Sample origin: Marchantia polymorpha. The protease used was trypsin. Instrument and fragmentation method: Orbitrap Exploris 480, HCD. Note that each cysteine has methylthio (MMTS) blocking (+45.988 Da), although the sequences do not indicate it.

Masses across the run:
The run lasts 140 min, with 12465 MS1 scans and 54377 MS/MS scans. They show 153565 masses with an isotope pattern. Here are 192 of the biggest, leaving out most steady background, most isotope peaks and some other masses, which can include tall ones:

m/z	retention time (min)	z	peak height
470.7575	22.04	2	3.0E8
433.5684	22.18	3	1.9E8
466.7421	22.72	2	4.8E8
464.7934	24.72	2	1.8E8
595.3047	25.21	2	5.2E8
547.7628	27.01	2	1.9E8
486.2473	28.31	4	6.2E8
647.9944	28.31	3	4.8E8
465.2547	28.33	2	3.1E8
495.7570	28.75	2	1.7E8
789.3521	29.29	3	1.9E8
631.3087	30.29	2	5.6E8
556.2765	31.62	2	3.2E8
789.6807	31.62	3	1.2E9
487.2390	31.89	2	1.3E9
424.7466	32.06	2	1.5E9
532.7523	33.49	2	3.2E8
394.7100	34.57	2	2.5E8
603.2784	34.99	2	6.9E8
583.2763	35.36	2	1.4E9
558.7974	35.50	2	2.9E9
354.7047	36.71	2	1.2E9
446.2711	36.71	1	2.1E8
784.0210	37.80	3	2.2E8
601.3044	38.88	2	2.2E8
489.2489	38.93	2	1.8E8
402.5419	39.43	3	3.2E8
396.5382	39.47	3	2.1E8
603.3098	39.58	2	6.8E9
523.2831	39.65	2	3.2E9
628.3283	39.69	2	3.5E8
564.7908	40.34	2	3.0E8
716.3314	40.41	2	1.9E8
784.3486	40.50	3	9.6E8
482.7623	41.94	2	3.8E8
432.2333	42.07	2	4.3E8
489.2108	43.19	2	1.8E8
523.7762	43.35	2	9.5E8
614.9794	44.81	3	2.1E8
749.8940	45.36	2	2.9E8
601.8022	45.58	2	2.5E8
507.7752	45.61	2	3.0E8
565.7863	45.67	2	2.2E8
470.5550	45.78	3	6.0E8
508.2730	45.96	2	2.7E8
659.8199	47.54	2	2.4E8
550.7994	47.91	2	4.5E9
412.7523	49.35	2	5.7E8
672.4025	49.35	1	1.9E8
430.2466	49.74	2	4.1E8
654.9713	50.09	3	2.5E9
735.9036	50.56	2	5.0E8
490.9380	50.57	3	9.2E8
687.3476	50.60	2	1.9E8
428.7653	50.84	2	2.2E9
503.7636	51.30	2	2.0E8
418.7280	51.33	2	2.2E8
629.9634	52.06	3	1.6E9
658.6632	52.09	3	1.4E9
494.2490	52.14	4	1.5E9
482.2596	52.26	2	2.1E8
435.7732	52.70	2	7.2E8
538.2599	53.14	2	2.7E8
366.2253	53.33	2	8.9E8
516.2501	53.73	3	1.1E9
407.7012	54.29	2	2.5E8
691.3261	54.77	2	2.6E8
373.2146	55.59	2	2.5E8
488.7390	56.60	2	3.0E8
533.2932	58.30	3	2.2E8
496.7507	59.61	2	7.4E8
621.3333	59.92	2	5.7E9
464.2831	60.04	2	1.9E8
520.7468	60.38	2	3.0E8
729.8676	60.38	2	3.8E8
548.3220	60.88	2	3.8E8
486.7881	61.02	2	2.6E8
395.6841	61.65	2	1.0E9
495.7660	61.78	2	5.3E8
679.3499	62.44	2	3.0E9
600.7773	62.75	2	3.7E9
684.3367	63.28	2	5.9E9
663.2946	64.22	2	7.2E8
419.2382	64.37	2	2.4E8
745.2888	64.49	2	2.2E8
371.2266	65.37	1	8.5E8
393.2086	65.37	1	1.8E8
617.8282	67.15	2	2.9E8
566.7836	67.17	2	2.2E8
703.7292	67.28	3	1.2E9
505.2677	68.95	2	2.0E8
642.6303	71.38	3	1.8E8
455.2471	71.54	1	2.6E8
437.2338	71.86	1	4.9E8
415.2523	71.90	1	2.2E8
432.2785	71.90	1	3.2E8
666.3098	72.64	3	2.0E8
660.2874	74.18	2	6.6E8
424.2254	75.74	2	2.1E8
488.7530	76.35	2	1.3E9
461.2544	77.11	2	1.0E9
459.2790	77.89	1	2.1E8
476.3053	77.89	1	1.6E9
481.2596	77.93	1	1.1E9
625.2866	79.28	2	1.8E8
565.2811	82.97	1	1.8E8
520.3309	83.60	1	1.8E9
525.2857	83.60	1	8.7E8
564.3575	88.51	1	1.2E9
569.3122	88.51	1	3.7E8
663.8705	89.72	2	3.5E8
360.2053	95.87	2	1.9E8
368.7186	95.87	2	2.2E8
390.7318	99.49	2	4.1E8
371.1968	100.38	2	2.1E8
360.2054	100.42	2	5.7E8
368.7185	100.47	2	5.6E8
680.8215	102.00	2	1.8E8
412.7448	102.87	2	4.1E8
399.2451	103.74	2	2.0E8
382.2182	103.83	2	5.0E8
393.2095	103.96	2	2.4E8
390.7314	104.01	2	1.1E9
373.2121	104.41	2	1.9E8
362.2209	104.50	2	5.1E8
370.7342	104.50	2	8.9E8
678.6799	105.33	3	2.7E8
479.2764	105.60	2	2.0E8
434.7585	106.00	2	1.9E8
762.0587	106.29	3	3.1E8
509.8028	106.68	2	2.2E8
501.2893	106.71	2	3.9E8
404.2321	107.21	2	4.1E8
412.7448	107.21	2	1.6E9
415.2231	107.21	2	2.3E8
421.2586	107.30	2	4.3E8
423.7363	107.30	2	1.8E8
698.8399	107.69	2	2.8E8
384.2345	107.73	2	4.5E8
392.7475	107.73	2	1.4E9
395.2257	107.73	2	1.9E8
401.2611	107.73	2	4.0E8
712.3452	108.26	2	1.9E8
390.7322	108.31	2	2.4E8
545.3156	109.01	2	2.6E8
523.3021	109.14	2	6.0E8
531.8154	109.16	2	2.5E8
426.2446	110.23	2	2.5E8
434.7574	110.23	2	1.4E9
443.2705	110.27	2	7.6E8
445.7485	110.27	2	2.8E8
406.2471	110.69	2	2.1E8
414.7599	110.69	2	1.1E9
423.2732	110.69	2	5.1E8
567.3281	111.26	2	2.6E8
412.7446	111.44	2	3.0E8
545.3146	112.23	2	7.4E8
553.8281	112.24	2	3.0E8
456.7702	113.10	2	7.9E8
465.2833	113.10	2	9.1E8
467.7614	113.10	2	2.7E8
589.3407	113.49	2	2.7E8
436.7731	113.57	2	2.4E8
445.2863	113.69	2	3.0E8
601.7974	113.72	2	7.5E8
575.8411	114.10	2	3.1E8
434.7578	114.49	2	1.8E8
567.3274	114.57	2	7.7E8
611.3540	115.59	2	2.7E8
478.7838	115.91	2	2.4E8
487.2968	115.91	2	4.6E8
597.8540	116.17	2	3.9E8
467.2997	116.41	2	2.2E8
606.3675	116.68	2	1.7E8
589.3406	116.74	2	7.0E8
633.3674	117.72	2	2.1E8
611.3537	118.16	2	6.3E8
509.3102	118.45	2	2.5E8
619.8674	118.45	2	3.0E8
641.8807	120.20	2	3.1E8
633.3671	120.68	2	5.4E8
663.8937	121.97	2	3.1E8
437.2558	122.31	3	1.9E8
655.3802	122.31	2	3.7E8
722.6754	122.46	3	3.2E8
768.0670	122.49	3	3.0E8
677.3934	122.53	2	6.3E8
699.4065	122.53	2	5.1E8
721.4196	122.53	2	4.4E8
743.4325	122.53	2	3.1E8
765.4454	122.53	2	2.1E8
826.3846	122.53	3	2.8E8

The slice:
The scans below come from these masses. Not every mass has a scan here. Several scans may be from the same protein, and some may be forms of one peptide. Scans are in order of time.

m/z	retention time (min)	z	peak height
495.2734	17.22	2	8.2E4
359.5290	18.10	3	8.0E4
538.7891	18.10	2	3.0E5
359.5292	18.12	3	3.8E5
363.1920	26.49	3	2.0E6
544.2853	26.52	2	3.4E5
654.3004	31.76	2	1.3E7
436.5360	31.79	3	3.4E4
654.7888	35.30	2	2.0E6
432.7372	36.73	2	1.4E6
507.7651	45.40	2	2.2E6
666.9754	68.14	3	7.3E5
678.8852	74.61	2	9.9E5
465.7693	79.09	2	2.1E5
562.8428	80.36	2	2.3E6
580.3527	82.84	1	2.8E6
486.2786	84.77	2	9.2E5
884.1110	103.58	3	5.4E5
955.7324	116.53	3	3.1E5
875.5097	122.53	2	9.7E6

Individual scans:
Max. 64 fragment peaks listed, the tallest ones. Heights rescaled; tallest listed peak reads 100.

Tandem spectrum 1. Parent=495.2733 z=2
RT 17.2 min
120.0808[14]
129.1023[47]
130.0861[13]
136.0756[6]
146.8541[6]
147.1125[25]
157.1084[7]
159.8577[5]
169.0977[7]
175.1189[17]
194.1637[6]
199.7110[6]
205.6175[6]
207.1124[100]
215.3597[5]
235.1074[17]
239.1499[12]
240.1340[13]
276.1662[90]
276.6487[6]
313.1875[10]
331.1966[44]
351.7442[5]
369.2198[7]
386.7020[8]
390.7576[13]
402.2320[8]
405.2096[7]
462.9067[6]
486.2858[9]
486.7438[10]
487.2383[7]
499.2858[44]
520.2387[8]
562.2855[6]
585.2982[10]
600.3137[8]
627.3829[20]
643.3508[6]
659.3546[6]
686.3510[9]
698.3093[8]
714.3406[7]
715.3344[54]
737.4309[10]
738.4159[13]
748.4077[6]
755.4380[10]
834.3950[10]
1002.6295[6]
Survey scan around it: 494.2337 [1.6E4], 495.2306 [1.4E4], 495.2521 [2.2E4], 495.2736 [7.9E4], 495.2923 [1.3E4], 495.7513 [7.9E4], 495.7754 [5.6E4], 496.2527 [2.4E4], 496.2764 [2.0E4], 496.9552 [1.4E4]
Hits:
* SFQKPAPSK (confidence 99%)
Identified fragments: 147.1125 -> y1, 331.1966 -> y3, 402.2320 -> y4, 499.2858 -> y5, 627.3829 -> y6, 755.4380 -> y7, 235.1074 -> b2, 659.3546 -> b6, 129.1023 -> y1-H2O, 130.0861 -> y1-NH3, 313.1875 -> y3-H2O, 737.4309 -> y7-H2O, 738.4159 -> y7-NH3, 369.2198 -> y7-H2O^2, 207.1124 -> a2, 169.0977 -> int PA, 120.0808 -> imm. F

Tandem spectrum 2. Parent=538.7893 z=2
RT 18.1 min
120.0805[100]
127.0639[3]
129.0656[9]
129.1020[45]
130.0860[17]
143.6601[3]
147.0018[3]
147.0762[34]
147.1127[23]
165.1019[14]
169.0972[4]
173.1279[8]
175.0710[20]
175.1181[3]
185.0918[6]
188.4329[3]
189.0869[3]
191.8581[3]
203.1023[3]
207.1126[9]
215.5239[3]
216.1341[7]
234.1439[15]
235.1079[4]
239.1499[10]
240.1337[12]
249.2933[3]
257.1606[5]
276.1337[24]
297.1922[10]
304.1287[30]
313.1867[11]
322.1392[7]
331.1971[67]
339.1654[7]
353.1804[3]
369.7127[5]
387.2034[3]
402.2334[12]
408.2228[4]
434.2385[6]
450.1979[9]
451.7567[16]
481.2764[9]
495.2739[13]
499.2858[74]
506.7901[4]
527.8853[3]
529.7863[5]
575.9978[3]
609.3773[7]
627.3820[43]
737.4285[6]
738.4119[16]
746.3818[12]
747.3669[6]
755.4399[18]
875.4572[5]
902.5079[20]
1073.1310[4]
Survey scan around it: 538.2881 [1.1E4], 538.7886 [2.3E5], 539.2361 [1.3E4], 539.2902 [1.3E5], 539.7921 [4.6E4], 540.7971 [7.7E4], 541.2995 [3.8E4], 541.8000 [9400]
Against scan 1, the neutral mass is about 87.03 Da heavier. Shared peaks include scan 1's y1, y3, y4, y5, y6 and y7. Shifted by that mass: that scan's b2 to 322.1392 (b3 here), b6 to 746.3818 (b7 here).
Hits:
* SSFQKPAPSK (confidence 99%)
Identified fragments: 147.1127 -> y1, 234.1439 -> y2, 331.1971 -> y3, 402.2334 -> y4, 499.2858 -> y5, 627.3820 -> y6, 755.4399 -> y7, 902.5079 -> y8, 451.7567 -> y8^2, 495.2739 -> y9^2, 175.0710 -> b2, 322.1392 -> b3, 450.1979 -> b4, 746.3818 -> b7, 129.1020 -> y1-H2O, 130.0860 -> y1-NH3, 216.1341 -> y2-H2O, 313.1867 -> y3-H2O, 481.2764 -> y5-H2O, 737.4285 -> y7-H2O, 738.4119 -> y7-NH3, 369.7127 -> y7-NH3^2, 304.1287 -> b3-H2O, 147.0762 -> a2, 529.7863 -> prec-H2O^2, 169.0972 -> int PA, 185.0918 -> int PS, 207.1126 -> int SF-CO, 235.1079 -> int SF, 257.1606 -> int QK, 276.1337 -> int FQ, 297.1922 -> int KPA, 353.1804 -> int PAPS, 120.0805 -> imm. F

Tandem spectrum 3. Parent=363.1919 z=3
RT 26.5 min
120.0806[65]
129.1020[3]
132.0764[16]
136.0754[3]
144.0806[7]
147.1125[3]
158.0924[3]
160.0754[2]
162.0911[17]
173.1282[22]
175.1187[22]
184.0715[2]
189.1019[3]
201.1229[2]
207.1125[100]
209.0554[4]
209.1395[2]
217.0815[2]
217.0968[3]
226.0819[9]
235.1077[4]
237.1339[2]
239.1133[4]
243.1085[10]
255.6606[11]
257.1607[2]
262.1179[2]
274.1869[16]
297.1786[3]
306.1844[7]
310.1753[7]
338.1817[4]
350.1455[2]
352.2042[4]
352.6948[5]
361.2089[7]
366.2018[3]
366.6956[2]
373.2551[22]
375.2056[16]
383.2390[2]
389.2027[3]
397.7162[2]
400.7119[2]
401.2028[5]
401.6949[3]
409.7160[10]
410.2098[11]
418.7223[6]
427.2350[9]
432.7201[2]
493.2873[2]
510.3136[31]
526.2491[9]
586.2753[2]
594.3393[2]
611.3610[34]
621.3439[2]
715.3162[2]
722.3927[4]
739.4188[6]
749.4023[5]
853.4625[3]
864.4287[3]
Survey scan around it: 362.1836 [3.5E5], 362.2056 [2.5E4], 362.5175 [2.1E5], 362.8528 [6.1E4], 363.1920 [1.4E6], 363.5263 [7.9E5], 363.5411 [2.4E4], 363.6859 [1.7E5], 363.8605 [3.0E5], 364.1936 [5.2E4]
Hits:
* SFNQTHVVR (confidence 99%)
Identified fragments: 175.1187 -> y1, 274.1869 -> y2, 373.2551 -> y3, 510.3136 -> y4, 255.6606 -> y4^2, 611.3610 -> y5, 306.1844 -> y5^2, 739.4188 -> y6, 853.4625 -> y7, 427.2350 -> y7^2, 235.1077 -> b2, 715.3162 -> b6, 158.0924 -> y1-NH3, 257.1607 -> y2-NH3, 493.2873 -> y4-NH3, 594.3393 -> y5-NH3, 297.1786 -> y5-H2O^2, 722.3927 -> y6-NH3, 361.2089 -> y6-H2O^2, 418.7223 -> y7-NH3^2, 217.0968 -> b2-H2O, 207.1125 -> a2, 209.1395 -> int HV-CO, 237.1339 -> int HV, 239.1133 -> int TH, 243.1085 -> int NQ, 262.1179 -> int FN, 338.1817 -> int THV, 120.0806 -> imm. F

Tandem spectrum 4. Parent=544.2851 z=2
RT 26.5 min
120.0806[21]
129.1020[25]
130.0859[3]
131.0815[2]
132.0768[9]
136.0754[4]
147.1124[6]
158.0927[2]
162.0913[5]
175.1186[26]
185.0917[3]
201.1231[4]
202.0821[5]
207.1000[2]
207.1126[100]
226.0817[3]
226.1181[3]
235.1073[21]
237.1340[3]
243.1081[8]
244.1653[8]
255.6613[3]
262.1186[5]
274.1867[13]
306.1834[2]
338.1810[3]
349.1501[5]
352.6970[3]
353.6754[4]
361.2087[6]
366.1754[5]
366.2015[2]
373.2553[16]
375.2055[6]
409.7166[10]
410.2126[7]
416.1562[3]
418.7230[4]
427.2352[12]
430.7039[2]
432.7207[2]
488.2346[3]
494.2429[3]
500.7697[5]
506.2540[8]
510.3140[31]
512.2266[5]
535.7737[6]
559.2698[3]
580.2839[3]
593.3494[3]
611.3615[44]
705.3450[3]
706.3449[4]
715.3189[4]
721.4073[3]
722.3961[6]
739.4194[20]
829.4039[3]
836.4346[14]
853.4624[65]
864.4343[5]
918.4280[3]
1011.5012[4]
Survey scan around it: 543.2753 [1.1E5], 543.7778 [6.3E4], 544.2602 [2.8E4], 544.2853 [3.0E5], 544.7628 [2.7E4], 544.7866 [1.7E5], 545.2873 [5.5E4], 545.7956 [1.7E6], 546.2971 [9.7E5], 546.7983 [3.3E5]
The same neutral mass as scan 3, at another charge and at about the same time. Shared peaks include scan 3's y3, y4, y4^2, y5, y5^2, y6, y7 and y7^2.
Hits:
* SFNQTHVVR (confidence 99%)
Identified fragments: 175.1186 -> y1, 274.1867 -> y2, 373.2553 -> y3, 510.3140 -> y4, 255.6613 -> y4^2, 611.3615 -> y5, 306.1834 -> y5^2, 739.4194 -> y6, 853.4624 -> y7, 427.2352 -> y7^2, 500.7697 -> y8^2, 235.1073 -> b2, 349.1501 -> b3, 715.3189 -> b6, 158.0927 -> y1-NH3, 593.3494 -> y5-H2O, 721.4073 -> y6-H2O, 722.3961 -> y6-NH3, 361.2087 -> y6-H2O^2, 836.4346 -> y7-NH3, 418.7230 -> y7-NH3^2, 207.1126 -> a2, 535.7737 -> prec-NH3^2, 237.1340 -> int HV, 243.1081 -> int NQ, 262.1186 -> int FN, 338.1810 -> int THV, 120.0806 -> imm. F

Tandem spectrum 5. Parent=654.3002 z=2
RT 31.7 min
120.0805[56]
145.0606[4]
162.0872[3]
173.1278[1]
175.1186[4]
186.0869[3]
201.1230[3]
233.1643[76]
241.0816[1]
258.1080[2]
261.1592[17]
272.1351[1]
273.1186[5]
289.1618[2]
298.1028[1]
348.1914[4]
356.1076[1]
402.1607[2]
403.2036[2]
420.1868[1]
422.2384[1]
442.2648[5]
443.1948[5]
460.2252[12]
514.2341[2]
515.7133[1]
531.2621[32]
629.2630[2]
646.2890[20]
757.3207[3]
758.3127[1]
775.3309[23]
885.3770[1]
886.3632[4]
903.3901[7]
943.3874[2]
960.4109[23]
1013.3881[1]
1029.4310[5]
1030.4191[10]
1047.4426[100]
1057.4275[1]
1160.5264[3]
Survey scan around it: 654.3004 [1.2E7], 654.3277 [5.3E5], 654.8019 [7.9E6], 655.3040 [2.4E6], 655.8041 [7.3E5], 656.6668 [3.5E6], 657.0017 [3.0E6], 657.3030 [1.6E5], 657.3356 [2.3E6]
Hits:
* FISGQEDAGNNR (confidence 99%)
Identified fragments: 175.1186 -> y1, 289.1618 -> y2, 403.2036 -> y3, 460.2252 -> y4, 531.2621 -> y5, 646.2890 -> y6, 775.3309 -> y7, 903.3901 -> y8, 960.4109 -> y9, 1047.4426 -> y10, 1160.5264 -> y11, 261.1592 -> b2, 348.1914 -> b3, 272.1351 -> y2-NH3, 443.1948 -> y4-NH3, 514.2341 -> y5-NH3, 629.2630 -> y6-NH3, 757.3207 -> y7-H2O, 885.3770 -> y8-H2O, 886.3632 -> y8-NH3, 943.3874 -> y9-NH3, 1029.4310 -> y10-H2O, 1030.4191 -> y10-NH3, 515.7133 -> y10-NH3^2, 233.1643 -> a2, 145.0606 -> int SG, 173.1278 -> int IS-CO, 186.0869 -> int GQ, 201.1230 -> int IS, 258.1080 -> int QE, 273.1186 -> int SGQ, 402.1607 -> int SGQE, 120.0805 -> imm. F

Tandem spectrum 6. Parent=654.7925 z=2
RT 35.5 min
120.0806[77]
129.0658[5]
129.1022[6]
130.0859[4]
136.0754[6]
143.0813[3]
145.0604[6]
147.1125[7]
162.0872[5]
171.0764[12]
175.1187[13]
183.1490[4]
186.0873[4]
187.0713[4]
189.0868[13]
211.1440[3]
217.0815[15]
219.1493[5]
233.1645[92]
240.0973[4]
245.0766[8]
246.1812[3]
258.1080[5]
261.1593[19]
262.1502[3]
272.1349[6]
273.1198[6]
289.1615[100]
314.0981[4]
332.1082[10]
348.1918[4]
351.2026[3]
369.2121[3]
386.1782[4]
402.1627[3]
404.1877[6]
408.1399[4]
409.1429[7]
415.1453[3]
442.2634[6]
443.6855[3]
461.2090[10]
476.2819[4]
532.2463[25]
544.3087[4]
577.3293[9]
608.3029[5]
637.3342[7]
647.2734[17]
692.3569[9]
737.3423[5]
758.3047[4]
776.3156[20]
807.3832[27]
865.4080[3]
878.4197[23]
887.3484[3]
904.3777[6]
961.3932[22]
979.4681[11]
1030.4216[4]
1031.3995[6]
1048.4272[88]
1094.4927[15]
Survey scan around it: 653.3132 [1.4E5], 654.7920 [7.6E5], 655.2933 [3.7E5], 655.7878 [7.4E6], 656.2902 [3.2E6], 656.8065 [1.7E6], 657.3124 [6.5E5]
Compared with scan 5, the neutral mass is about 0.98 Da heavier. Recurring here: scan 5's b2, b3, y1 and y2. Shifted by that mass: scan 5's y3 to 404.1877, y4 to 461.2090, y5 to 532.2463, y6 to 647.2734, y7 to 776.3156.
Hits:
* FISGQEDAGN[Deamidated]NR (confidence 98%)
Identified fragments: 175.1187 -> y1, 289.1615 -> y2, 404.1877 -> y3, 461.2090 -> y4, 532.2463 -> y5, 647.2734 -> y6, 776.3156 -> y7, 904.3777 -> y8, 961.3932 -> y9, 1048.4272 -> y10, 261.1593 -> b2, 348.1918 -> b3, 272.1349 -> y2-NH3, 386.1782 -> y3-H2O, 758.3047 -> y7-H2O, 887.3484 -> y8-NH3, 443.6855 -> y8-H2O^2, 1030.4216 -> y10-H2O, 1031.3995 -> y10-NH3, 233.1645 -> a2, 129.0658 -> int AG, 145.0604 -> int SG, 186.0873 -> int GQ, 187.0713 -> int DA, 217.0815 -> int ED-CO, 240.0973 -> int QE-H2O, 245.0766 -> int ED, 258.1080 -> int QE, 273.1198 -> int SGQ, 402.1627 -> int SGQE, 120.0806 -> imm. F

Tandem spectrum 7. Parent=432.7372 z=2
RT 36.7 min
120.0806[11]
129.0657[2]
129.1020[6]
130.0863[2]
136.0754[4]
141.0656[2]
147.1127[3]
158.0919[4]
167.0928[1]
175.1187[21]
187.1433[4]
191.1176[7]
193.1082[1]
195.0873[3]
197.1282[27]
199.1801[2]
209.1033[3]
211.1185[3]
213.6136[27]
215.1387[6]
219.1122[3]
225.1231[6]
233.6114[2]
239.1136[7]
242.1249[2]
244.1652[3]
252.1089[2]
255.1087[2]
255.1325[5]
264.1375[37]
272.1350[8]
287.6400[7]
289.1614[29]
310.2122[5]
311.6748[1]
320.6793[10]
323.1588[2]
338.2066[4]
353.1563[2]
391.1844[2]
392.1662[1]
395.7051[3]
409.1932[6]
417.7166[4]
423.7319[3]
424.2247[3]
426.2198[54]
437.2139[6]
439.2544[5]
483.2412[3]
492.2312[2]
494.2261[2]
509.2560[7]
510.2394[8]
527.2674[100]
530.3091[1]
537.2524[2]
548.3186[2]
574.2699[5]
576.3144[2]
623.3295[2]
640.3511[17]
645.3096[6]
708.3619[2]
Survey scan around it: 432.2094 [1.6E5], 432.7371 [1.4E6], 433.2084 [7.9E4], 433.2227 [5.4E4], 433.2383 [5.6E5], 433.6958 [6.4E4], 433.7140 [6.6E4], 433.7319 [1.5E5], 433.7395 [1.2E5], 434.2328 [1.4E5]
Hits:
* [Gln->pyro-Glu]-QLITHNR (confidence 99%)
Identified fragments: 175.1187 -> y1, 289.1614 -> y2, 426.2198 -> y3, 527.2674 -> y4, 264.1375 -> y4^2, 640.3511 -> y5, 320.6793 -> y5^2, 225.1231 -> b2, 338.2066 -> b3, 439.2544 -> b4, 576.3144 -> b5, 158.0919 -> y1-NH3, 272.1350 -> y2-NH3, 409.1932 -> y3-NH3, 509.2560 -> y4-H2O, 510.2394 -> y4-NH3, 255.1325 -> y4-H2O^2, 623.3295 -> y5-NH3, 311.6748 -> y5-H2O^2, 197.1282 -> a2, 310.2122 -> a3, 548.3186 -> a5, 423.7319 -> prec-H2O^2, 424.2247 -> prec-NH3^2, 187.1433 -> int IT-CO, 211.1185 -> int TH-CO, 215.1387 -> int IT, 239.1136 -> int TH, 252.1089 -> int HN, 353.1563 -> int THN

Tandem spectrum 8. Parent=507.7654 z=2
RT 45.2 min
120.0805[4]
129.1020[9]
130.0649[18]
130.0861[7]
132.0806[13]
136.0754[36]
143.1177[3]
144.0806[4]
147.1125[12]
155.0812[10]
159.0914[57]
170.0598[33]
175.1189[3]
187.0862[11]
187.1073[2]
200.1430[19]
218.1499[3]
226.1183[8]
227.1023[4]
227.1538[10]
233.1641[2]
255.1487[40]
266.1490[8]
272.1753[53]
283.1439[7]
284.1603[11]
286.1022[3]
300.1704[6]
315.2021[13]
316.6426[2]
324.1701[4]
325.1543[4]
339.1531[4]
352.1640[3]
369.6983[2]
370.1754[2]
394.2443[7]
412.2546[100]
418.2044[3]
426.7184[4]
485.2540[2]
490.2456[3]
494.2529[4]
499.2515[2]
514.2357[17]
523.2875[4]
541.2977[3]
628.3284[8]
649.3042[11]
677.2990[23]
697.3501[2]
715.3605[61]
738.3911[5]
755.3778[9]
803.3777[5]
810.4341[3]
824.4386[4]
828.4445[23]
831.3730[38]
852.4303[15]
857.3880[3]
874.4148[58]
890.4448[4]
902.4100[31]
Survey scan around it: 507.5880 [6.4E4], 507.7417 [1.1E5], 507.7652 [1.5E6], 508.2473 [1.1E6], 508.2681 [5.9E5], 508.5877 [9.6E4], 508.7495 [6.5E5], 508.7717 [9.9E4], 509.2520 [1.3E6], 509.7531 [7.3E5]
Hits:
* WLSSEPPAK (confidence 99%)
Identified fragments: 147.1125 -> y1, 218.1499 -> y2, 315.2021 -> y3, 412.2546 -> y4, 541.2977 -> y5, 628.3284 -> y6, 715.3605 -> y7, 828.4445 -> y8, 300.1704 -> b2, 129.1020 -> y1-H2O, 130.0861 -> y1-NH3, 394.2443 -> y4-H2O, 523.2875 -> y5-H2O, 697.3501 -> y7-H2O, 810.4341 -> y8-H2O, 272.1753 -> a2, 499.2515 -> prec-NH3^2, 227.1023 -> int EP, 266.1490 -> int PPA, 159.0914 -> imm. W

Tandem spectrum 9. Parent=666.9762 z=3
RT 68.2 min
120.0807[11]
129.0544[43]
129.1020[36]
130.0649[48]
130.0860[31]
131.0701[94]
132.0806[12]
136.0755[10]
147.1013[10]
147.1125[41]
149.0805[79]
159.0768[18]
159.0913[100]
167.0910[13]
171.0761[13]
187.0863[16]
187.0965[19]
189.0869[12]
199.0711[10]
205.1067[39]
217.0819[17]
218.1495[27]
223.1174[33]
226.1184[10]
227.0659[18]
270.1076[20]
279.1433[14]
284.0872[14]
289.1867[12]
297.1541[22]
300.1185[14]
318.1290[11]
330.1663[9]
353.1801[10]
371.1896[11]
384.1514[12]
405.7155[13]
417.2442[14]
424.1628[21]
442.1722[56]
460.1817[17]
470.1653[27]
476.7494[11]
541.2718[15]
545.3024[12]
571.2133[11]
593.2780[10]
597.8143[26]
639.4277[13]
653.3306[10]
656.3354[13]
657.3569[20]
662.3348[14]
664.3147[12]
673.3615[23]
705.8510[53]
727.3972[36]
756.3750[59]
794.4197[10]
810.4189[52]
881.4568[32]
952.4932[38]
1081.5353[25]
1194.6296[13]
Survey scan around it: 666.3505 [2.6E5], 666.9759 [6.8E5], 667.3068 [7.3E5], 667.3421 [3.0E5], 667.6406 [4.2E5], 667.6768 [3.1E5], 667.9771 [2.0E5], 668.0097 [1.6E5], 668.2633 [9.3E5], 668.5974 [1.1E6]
Hits:
* EN[Deamidated]GWTSELEAAHQQGAAAK (confidence 90%)
Identified fragments: 147.1125 -> y1, 218.1495 -> y2, 289.1867 -> y3, 417.2442 -> y5, 545.3024 -> y6, 673.3615 -> y7, 810.4189 -> y8, 405.7155 -> y8^2, 881.4568 -> y9, 952.4932 -> y10, 476.7494 -> y10^2, 1081.5353 -> y11, 541.2718 -> y11^2, 1194.6296 -> y12, 597.8143 -> y12^2, 662.3348 -> y13^2, 705.8510 -> y14^2, 756.3750 -> y15^2, 129.1020 -> y1-H2O, 130.0860 -> y1-NH3, 656.3354 -> y7-NH3, 653.3306 -> y13-H2O^2, 227.0659 -> b2-H2O, 284.0872 -> b3-H2O, 470.1653 -> b4-H2O, 571.2133 -> b5-H2O, 217.0819 -> a2, 171.0761 -> int TS-H2O, 189.0869 -> int TS, 300.1185 -> int TSE-H2O, 318.1290 -> int TSE, 330.1663 -> int SEL, 460.1817 -> int N[Deamidated]GWT, 159.0913 -> imm. W

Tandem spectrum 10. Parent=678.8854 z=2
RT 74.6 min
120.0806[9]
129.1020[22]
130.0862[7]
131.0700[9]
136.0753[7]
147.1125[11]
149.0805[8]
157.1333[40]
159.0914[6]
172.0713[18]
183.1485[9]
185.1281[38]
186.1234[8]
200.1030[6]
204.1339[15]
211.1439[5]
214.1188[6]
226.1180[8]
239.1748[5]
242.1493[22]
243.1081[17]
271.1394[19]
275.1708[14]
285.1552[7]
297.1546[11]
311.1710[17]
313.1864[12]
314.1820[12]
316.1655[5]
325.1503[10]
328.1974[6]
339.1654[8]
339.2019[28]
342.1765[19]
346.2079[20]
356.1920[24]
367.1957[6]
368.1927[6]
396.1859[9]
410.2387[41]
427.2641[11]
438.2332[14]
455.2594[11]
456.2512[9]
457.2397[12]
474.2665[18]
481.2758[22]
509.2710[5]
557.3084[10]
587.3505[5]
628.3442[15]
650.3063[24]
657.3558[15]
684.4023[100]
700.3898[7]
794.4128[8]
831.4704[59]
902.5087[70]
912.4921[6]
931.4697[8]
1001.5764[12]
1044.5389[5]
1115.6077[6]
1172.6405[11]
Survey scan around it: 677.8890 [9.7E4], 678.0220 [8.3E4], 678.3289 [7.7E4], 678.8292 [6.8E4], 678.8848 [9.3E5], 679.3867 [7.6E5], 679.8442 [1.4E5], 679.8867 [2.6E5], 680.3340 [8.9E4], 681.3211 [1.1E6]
Hits:
* LAGNVAFPIQAAGK (confidence 99%)
Identified fragments: 147.1125 -> y1, 204.1339 -> y2, 275.1708 -> y3, 346.2079 -> y4, 474.2665 -> y5, 587.3505 -> y6, 684.4023 -> y7, 831.4704 -> y8, 902.5087 -> y9, 1001.5764 -> y10, 1172.6405 -> y12, 185.1281 -> b2, 242.1493 -> b3, 356.1920 -> b4, 455.2594 -> b5, 129.1020 -> y1-H2O, 130.0862 -> y1-NH3, 186.1234 -> y2-H2O, 328.1974 -> y4-H2O, 457.2397 -> y5-NH3, 339.1654 -> b4-NH3, 438.2332 -> b5-NH3, 509.2710 -> b6-NH3, 157.1333 -> a2, 427.2641 -> a5, 172.0713 -> int GN, 183.1485 -> int PI-CO, 200.1030 -> int QA, 211.1439 -> int PI, 214.1188 -> int NV, 243.1081 -> int AGN, 271.1394 -> int GNV, 285.1552 -> int NVA, 313.1864 -> int IQA, 316.1655 -> int AFP, 339.2019 -> int PIQ, 342.1765 -> int AGNV, 410.2387 -> int PIQA, 481.2758 -> int PIQAA, 120.0806 -> imm. F

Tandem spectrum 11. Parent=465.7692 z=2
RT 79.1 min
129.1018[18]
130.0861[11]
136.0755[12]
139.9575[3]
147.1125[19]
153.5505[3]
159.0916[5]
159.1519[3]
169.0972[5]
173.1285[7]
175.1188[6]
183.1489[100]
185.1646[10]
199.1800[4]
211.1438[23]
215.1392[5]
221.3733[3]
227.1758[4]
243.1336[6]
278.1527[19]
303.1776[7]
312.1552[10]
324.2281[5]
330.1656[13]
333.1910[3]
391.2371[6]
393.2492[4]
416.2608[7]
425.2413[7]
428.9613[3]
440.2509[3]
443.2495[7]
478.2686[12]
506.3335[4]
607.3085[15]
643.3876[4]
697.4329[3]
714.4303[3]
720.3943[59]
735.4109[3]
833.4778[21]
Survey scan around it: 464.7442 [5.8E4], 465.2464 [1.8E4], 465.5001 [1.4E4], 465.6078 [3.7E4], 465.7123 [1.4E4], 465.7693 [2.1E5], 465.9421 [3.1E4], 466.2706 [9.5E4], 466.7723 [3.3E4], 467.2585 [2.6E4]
Hits:
* PILESLMK (confidence 99%)
Identified fragments: 147.1125 -> y1, 278.1527 -> y2, 391.2371 -> y3, 478.2686 -> y4, 607.3085 -> y5, 720.3943 -> y6, 833.4778 -> y7, 211.1438 -> b2, 324.2281 -> b3, 129.1018 -> y1-H2O, 130.0861 -> y1-NH3, 183.1489 -> a2, 199.1800 -> int IL-CO, 215.1392 -> int LE-CO, 227.1758 -> int IL, 243.1336 -> int LE, 312.1552 -> int LES-H2O, 330.1656 -> int LES, 443.2495 -> int ILES

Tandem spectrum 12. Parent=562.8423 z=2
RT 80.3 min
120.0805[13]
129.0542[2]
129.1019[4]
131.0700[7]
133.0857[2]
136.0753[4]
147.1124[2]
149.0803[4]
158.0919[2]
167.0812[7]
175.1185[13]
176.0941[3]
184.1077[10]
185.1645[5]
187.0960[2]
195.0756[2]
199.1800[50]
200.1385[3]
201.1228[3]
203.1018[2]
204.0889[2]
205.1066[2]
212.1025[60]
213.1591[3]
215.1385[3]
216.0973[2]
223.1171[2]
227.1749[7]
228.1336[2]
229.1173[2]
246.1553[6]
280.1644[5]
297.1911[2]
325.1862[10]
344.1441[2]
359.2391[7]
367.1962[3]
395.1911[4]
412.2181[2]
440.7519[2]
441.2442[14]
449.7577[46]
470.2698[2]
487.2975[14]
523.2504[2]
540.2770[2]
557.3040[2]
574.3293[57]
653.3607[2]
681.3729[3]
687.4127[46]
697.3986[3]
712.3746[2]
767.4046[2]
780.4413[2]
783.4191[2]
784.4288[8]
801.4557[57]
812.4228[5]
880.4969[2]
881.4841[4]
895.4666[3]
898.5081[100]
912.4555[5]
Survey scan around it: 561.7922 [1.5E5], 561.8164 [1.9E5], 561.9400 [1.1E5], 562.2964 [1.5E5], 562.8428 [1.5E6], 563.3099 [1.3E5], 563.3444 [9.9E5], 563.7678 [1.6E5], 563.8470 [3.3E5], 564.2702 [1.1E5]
Hits:
* LIPNISQLAR (confidence 99%)
Identified fragments: 175.1185 -> y1, 246.1553 -> y2, 359.2391 -> y3, 487.2975 -> y4, 574.3293 -> y5, 687.4127 -> y6, 801.4557 -> y7, 898.5081 -> y8, 449.7577 -> y8^2, 227.1749 -> b2, 158.0919 -> y1-NH3, 470.2698 -> y4-NH3, 557.3040 -> y5-NH3, 784.4288 -> y7-NH3, 880.4969 -> y8-H2O, 881.4841 -> y8-NH3, 440.7519 -> y8-H2O^2, 441.2442 -> y8-NH3^2, 199.1800 -> a2, 184.1077 -> int PN-CO, 200.1385 -> int NI-CO, 201.1228 -> int IS, 212.1025 -> int PN, 216.0973 -> int SQ, 228.1336 -> int NI, 325.1862 -> int IPN, 412.2181 -> int PNIS, 540.2770 -> int PNISQ, 653.3607 -> int PNISQL

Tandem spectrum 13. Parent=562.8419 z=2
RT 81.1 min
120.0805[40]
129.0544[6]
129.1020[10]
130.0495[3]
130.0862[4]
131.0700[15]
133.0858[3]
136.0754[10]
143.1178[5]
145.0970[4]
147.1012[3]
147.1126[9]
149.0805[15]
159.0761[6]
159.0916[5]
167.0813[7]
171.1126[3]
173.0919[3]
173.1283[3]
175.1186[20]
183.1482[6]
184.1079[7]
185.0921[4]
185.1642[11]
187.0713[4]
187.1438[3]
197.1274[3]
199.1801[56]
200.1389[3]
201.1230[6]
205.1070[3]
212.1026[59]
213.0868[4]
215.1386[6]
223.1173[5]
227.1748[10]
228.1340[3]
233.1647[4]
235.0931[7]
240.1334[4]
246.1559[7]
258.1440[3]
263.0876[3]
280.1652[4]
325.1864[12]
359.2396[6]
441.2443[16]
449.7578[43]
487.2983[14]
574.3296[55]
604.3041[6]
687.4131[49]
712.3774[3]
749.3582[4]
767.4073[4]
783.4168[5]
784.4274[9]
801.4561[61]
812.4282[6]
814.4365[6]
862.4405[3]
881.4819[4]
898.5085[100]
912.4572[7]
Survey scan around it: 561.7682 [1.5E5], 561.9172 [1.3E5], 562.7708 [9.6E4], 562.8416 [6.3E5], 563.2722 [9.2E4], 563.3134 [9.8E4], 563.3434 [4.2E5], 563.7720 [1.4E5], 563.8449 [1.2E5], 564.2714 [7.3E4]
The same precursor as scan 12. The peaks in common include scan 12's y2, y3, y4, y5, y6, y7, y8 and y8^2.
Hits:
* LIPNISQLAR (confidence 99%)
Identified fragments: 175.1186 -> y1, 246.1559 -> y2, 359.2396 -> y3, 487.2983 -> y4, 574.3296 -> y5, 687.4131 -> y6, 801.4561 -> y7, 898.5085 -> y8, 449.7578 -> y8^2, 227.1748 -> b2, 784.4274 -> y7-NH3, 881.4819 -> y8-NH3, 441.2443 -> y8-NH3^2, 199.1801 -> a2, 173.1283 -> int IS-CO, 184.1079 -> int PN-CO, 200.1389 -> int NI-CO, 201.1230 -> int IS, 212.1026 -> int PN, 228.1340 -> int NI, 325.1864 -> int IPN

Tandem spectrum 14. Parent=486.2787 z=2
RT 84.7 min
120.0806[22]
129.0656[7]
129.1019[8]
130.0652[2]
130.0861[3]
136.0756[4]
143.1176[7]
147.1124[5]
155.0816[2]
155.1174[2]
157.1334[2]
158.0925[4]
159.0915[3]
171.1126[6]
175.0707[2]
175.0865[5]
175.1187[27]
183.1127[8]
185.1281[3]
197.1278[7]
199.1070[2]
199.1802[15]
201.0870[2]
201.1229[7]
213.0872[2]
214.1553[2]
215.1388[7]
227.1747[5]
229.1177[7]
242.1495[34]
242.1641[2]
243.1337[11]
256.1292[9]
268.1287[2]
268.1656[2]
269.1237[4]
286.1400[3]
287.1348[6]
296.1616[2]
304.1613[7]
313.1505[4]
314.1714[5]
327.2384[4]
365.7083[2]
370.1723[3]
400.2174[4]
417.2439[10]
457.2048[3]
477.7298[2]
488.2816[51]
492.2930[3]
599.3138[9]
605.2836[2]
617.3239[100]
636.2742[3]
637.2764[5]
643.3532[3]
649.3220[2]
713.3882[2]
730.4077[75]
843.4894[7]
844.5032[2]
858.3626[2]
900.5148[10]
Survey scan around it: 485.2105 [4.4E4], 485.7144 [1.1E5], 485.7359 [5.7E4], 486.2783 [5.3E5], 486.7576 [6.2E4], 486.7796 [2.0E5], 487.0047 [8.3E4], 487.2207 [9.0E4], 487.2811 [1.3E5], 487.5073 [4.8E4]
Hits:
* AGLLEALER (confidence 99%)
Identified fragments: 175.1187 -> y1, 304.1613 -> y2, 417.2439 -> y3, 488.2816 -> y4, 617.3239 -> y5, 730.4077 -> y6, 365.7083 -> y6^2, 843.4894 -> y7, 900.5148 -> y8, 129.0656 -> b2, 242.1495 -> b3, 158.0925 -> y1-NH3, 287.1348 -> y2-NH3, 400.2174 -> y3-NH3, 599.3138 -> y5-H2O, 713.3882 -> y6-NH3, 214.1553 -> a3, 143.1176 -> int GL-CO, 157.1334 -> int AL-CO, 171.1126 -> int GL, 185.1281 -> int AL, 199.1802 -> int LL-CO, 201.0870 -> int EA, 215.1388 -> int LE-CO, 227.1747 -> int LL, 243.1337 -> int LE, 296.1616 -> int LEA-H2O, 314.1714 -> int LEA

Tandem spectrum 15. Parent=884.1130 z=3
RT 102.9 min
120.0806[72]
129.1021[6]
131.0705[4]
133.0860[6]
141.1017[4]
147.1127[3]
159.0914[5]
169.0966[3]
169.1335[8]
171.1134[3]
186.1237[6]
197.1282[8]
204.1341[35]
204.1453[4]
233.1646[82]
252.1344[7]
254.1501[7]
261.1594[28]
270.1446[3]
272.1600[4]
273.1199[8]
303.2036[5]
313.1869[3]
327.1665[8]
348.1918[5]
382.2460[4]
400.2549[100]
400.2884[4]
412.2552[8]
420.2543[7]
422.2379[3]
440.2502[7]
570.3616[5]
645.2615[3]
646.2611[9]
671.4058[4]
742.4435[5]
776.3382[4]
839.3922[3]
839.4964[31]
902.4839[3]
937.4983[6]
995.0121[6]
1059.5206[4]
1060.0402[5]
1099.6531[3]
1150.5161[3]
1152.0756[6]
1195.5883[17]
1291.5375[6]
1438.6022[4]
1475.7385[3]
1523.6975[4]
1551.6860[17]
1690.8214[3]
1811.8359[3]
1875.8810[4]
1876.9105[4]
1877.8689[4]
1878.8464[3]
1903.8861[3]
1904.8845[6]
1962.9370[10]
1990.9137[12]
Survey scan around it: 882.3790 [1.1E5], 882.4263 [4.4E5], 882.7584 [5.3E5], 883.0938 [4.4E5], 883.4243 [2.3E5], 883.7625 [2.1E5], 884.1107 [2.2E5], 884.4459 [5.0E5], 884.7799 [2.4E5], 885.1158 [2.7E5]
Hits:
* FISGQEDAGNNRFDFLPATGIPVGK (confidence 99%)
Identified fragments: 147.1127 -> y1, 204.1341 -> y2, 303.2036 -> y3, 400.2549 -> y4, 570.3616 -> y6, 671.4058 -> y7, 742.4435 -> y8, 839.4964 -> y9, 420.2543 -> y9^2, 1099.6531 -> y11, 937.4983 -> y18^2, 995.0121 -> y19^2, 1152.0756 -> y22^2, 1195.5883 -> y23^2, 261.1594 -> b2, 348.1918 -> b3, 1551.6860 -> b14, 776.3382 -> b14^2, 1811.8359 -> b16, 129.1021 -> y1-H2O, 186.1237 -> y2-H2O, 382.2460 -> y4-H2O, 233.1646 -> a2, 141.1017 -> int PA-CO, 169.0966 -> int PA, 169.1335 -> int PV-CO, 171.1134 -> int GI, 197.1282 -> int PV, 252.1344 -> int PAT-H2O, 254.1501 -> int PVG, 270.1446 -> int PAT, 272.1600 -> int TGI, 273.1199 -> int SGQ, 327.1665 -> int PATG, 440.2502 -> int PATGI, 120.0806 -> imm. F

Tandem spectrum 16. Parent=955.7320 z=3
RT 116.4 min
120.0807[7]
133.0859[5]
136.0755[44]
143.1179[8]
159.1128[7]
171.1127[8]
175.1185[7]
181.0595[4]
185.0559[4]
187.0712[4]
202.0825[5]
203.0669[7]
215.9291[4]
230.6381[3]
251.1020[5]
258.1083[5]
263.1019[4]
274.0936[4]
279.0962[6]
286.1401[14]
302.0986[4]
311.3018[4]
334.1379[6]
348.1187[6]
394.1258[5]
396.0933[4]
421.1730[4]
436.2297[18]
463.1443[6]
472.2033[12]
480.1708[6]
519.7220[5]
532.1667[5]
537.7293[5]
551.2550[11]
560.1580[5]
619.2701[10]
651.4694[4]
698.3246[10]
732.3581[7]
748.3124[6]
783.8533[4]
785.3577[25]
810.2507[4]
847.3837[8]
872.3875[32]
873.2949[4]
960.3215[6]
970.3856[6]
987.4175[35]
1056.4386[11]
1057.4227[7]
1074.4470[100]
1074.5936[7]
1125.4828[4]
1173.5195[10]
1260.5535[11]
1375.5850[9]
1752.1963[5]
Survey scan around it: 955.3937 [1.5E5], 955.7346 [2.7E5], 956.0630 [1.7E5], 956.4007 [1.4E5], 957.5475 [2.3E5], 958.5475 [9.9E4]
Hits:
* VADADFLDYDSNYDSVSN[Deamidated]SSFDFNR via the M+1 peak (confidence 90%)
Identified fragments: 175.1185 -> y1, 436.2297 -> y3, 551.2550 -> y4, 698.3246 -> y5, 785.3577 -> y6, 872.3875 -> y7, 987.4175 -> y8, 1074.4470 -> y9, 537.7293 -> y9^2, 1173.5195 -> y10, 1260.5535 -> y11, 1375.5850 -> y12, 171.1127 -> b2, 286.1401 -> b3, 472.2033 -> b5, 619.2701 -> b6, 732.3581 -> b7, 847.3837 -> b8, 1125.4828 -> b10, 970.3856 -> y8-NH3, 1056.4386 -> y9-H2O, 1057.4227 -> y9-NH3, 143.1179 -> a2, 185.0559 -> int DS-H2O, 187.0712 -> int AD, 202.0825 -> int SN, 203.0669 -> int DS, 251.1020 -> int DY-CO, 258.1083 -> int ADA, 263.1019 -> int DF, 279.0962 -> int DY, 302.0986 -> int DAD, 334.1379 -> int ADF, 394.1258 -> int DYD, 480.1708 -> int YDSN, 120.0807 -> imm. F, 136.0755 -> imm. Y

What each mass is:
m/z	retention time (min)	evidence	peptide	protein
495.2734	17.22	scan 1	SFQKPAPSK	Remorin C-terminal domain-containing protein (A0A2R6WCS5)
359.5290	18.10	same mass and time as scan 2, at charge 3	SSFQKPAPSK	Remorin C-terminal domain-containing protein (A0A2R6WCS5)
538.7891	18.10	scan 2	SSFQKPAPSK	Remorin C-terminal domain-containing protein (A0A2R6WCS5)
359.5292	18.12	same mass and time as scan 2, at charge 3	SSFQKPAPSK	Remorin C-terminal domain-containing protein (A0A2R6WCS5)
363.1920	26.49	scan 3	SFNQTHVVR	Remorin C-terminal domain-containing protein (A0A2R6WCS5)
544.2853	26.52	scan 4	SFNQTHVVR	Remorin C-terminal domain-containing protein (A0A2R6WCS5)
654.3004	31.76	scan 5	FISGQEDAGNNR	Remorin C-terminal domain-containing protein (A0A2R6WCS5)
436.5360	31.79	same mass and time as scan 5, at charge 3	FISGQEDAGNNR	Remorin C-terminal domain-containing protein (A0A2R6WCS5)
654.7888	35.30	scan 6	FISGQEDAGN[Deamidated]NR	Remorin C-terminal domain-containing protein (A0A2R6WCS5)
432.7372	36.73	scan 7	[Gln->pyro-Glu]-QLITHNR	Remorin C-terminal domain-containing protein (A0A2R6WCS5)
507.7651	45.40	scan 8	WLSSEPPAK	Remorin C-terminal domain-containing protein (A0A2R6WCS5)
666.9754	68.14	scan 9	EN[Deamidated]GWTSELEAAHQQGAAAK	Remorin C-terminal domain-containing protein (A0A2R6WCS5)
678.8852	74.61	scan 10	LAGNVAFPIQAAGK	Remorin C-terminal domain-containing protein (A0A2R6WCS5)
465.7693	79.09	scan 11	PILESLMK	Remorin C-terminal domain-containing protein (A0A2R6WCS5)
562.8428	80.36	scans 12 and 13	LIPNISQLAR	Remorin C-terminal domain-containing protein (A0A2R6WCS5)
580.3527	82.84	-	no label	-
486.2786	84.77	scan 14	AGLLEALER	Remorin C-terminal domain-containing protein (A0A2R6WCS5)
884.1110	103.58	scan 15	FISGQEDAGNNRFDFLPATGIPVGK	Remorin C-terminal domain-containing protein (A0A2R6WCS5)
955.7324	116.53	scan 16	VADADFLDYDSNYDSVSN[Deamidated]SSFDFNR via the M+1 peak	Remorin C-terminal domain-containing protein (A0A2R6WCS5)
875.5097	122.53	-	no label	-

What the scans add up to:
- Scans 1, 2, 3, 4, 5, 6, 7, 8, 9, 10, 11, 12, 13, 14, 15 and 16: 13 peptides of Remorin C-terminal domain-containing protein (MARPO_0109s0057, A0A2R6WCS5). These scans cover residues 60-73, 138-144, 229-237, 295-313, 319-326, 379-412, 424-433, 440-448, 480-489 and 536-560 of its 873 residues.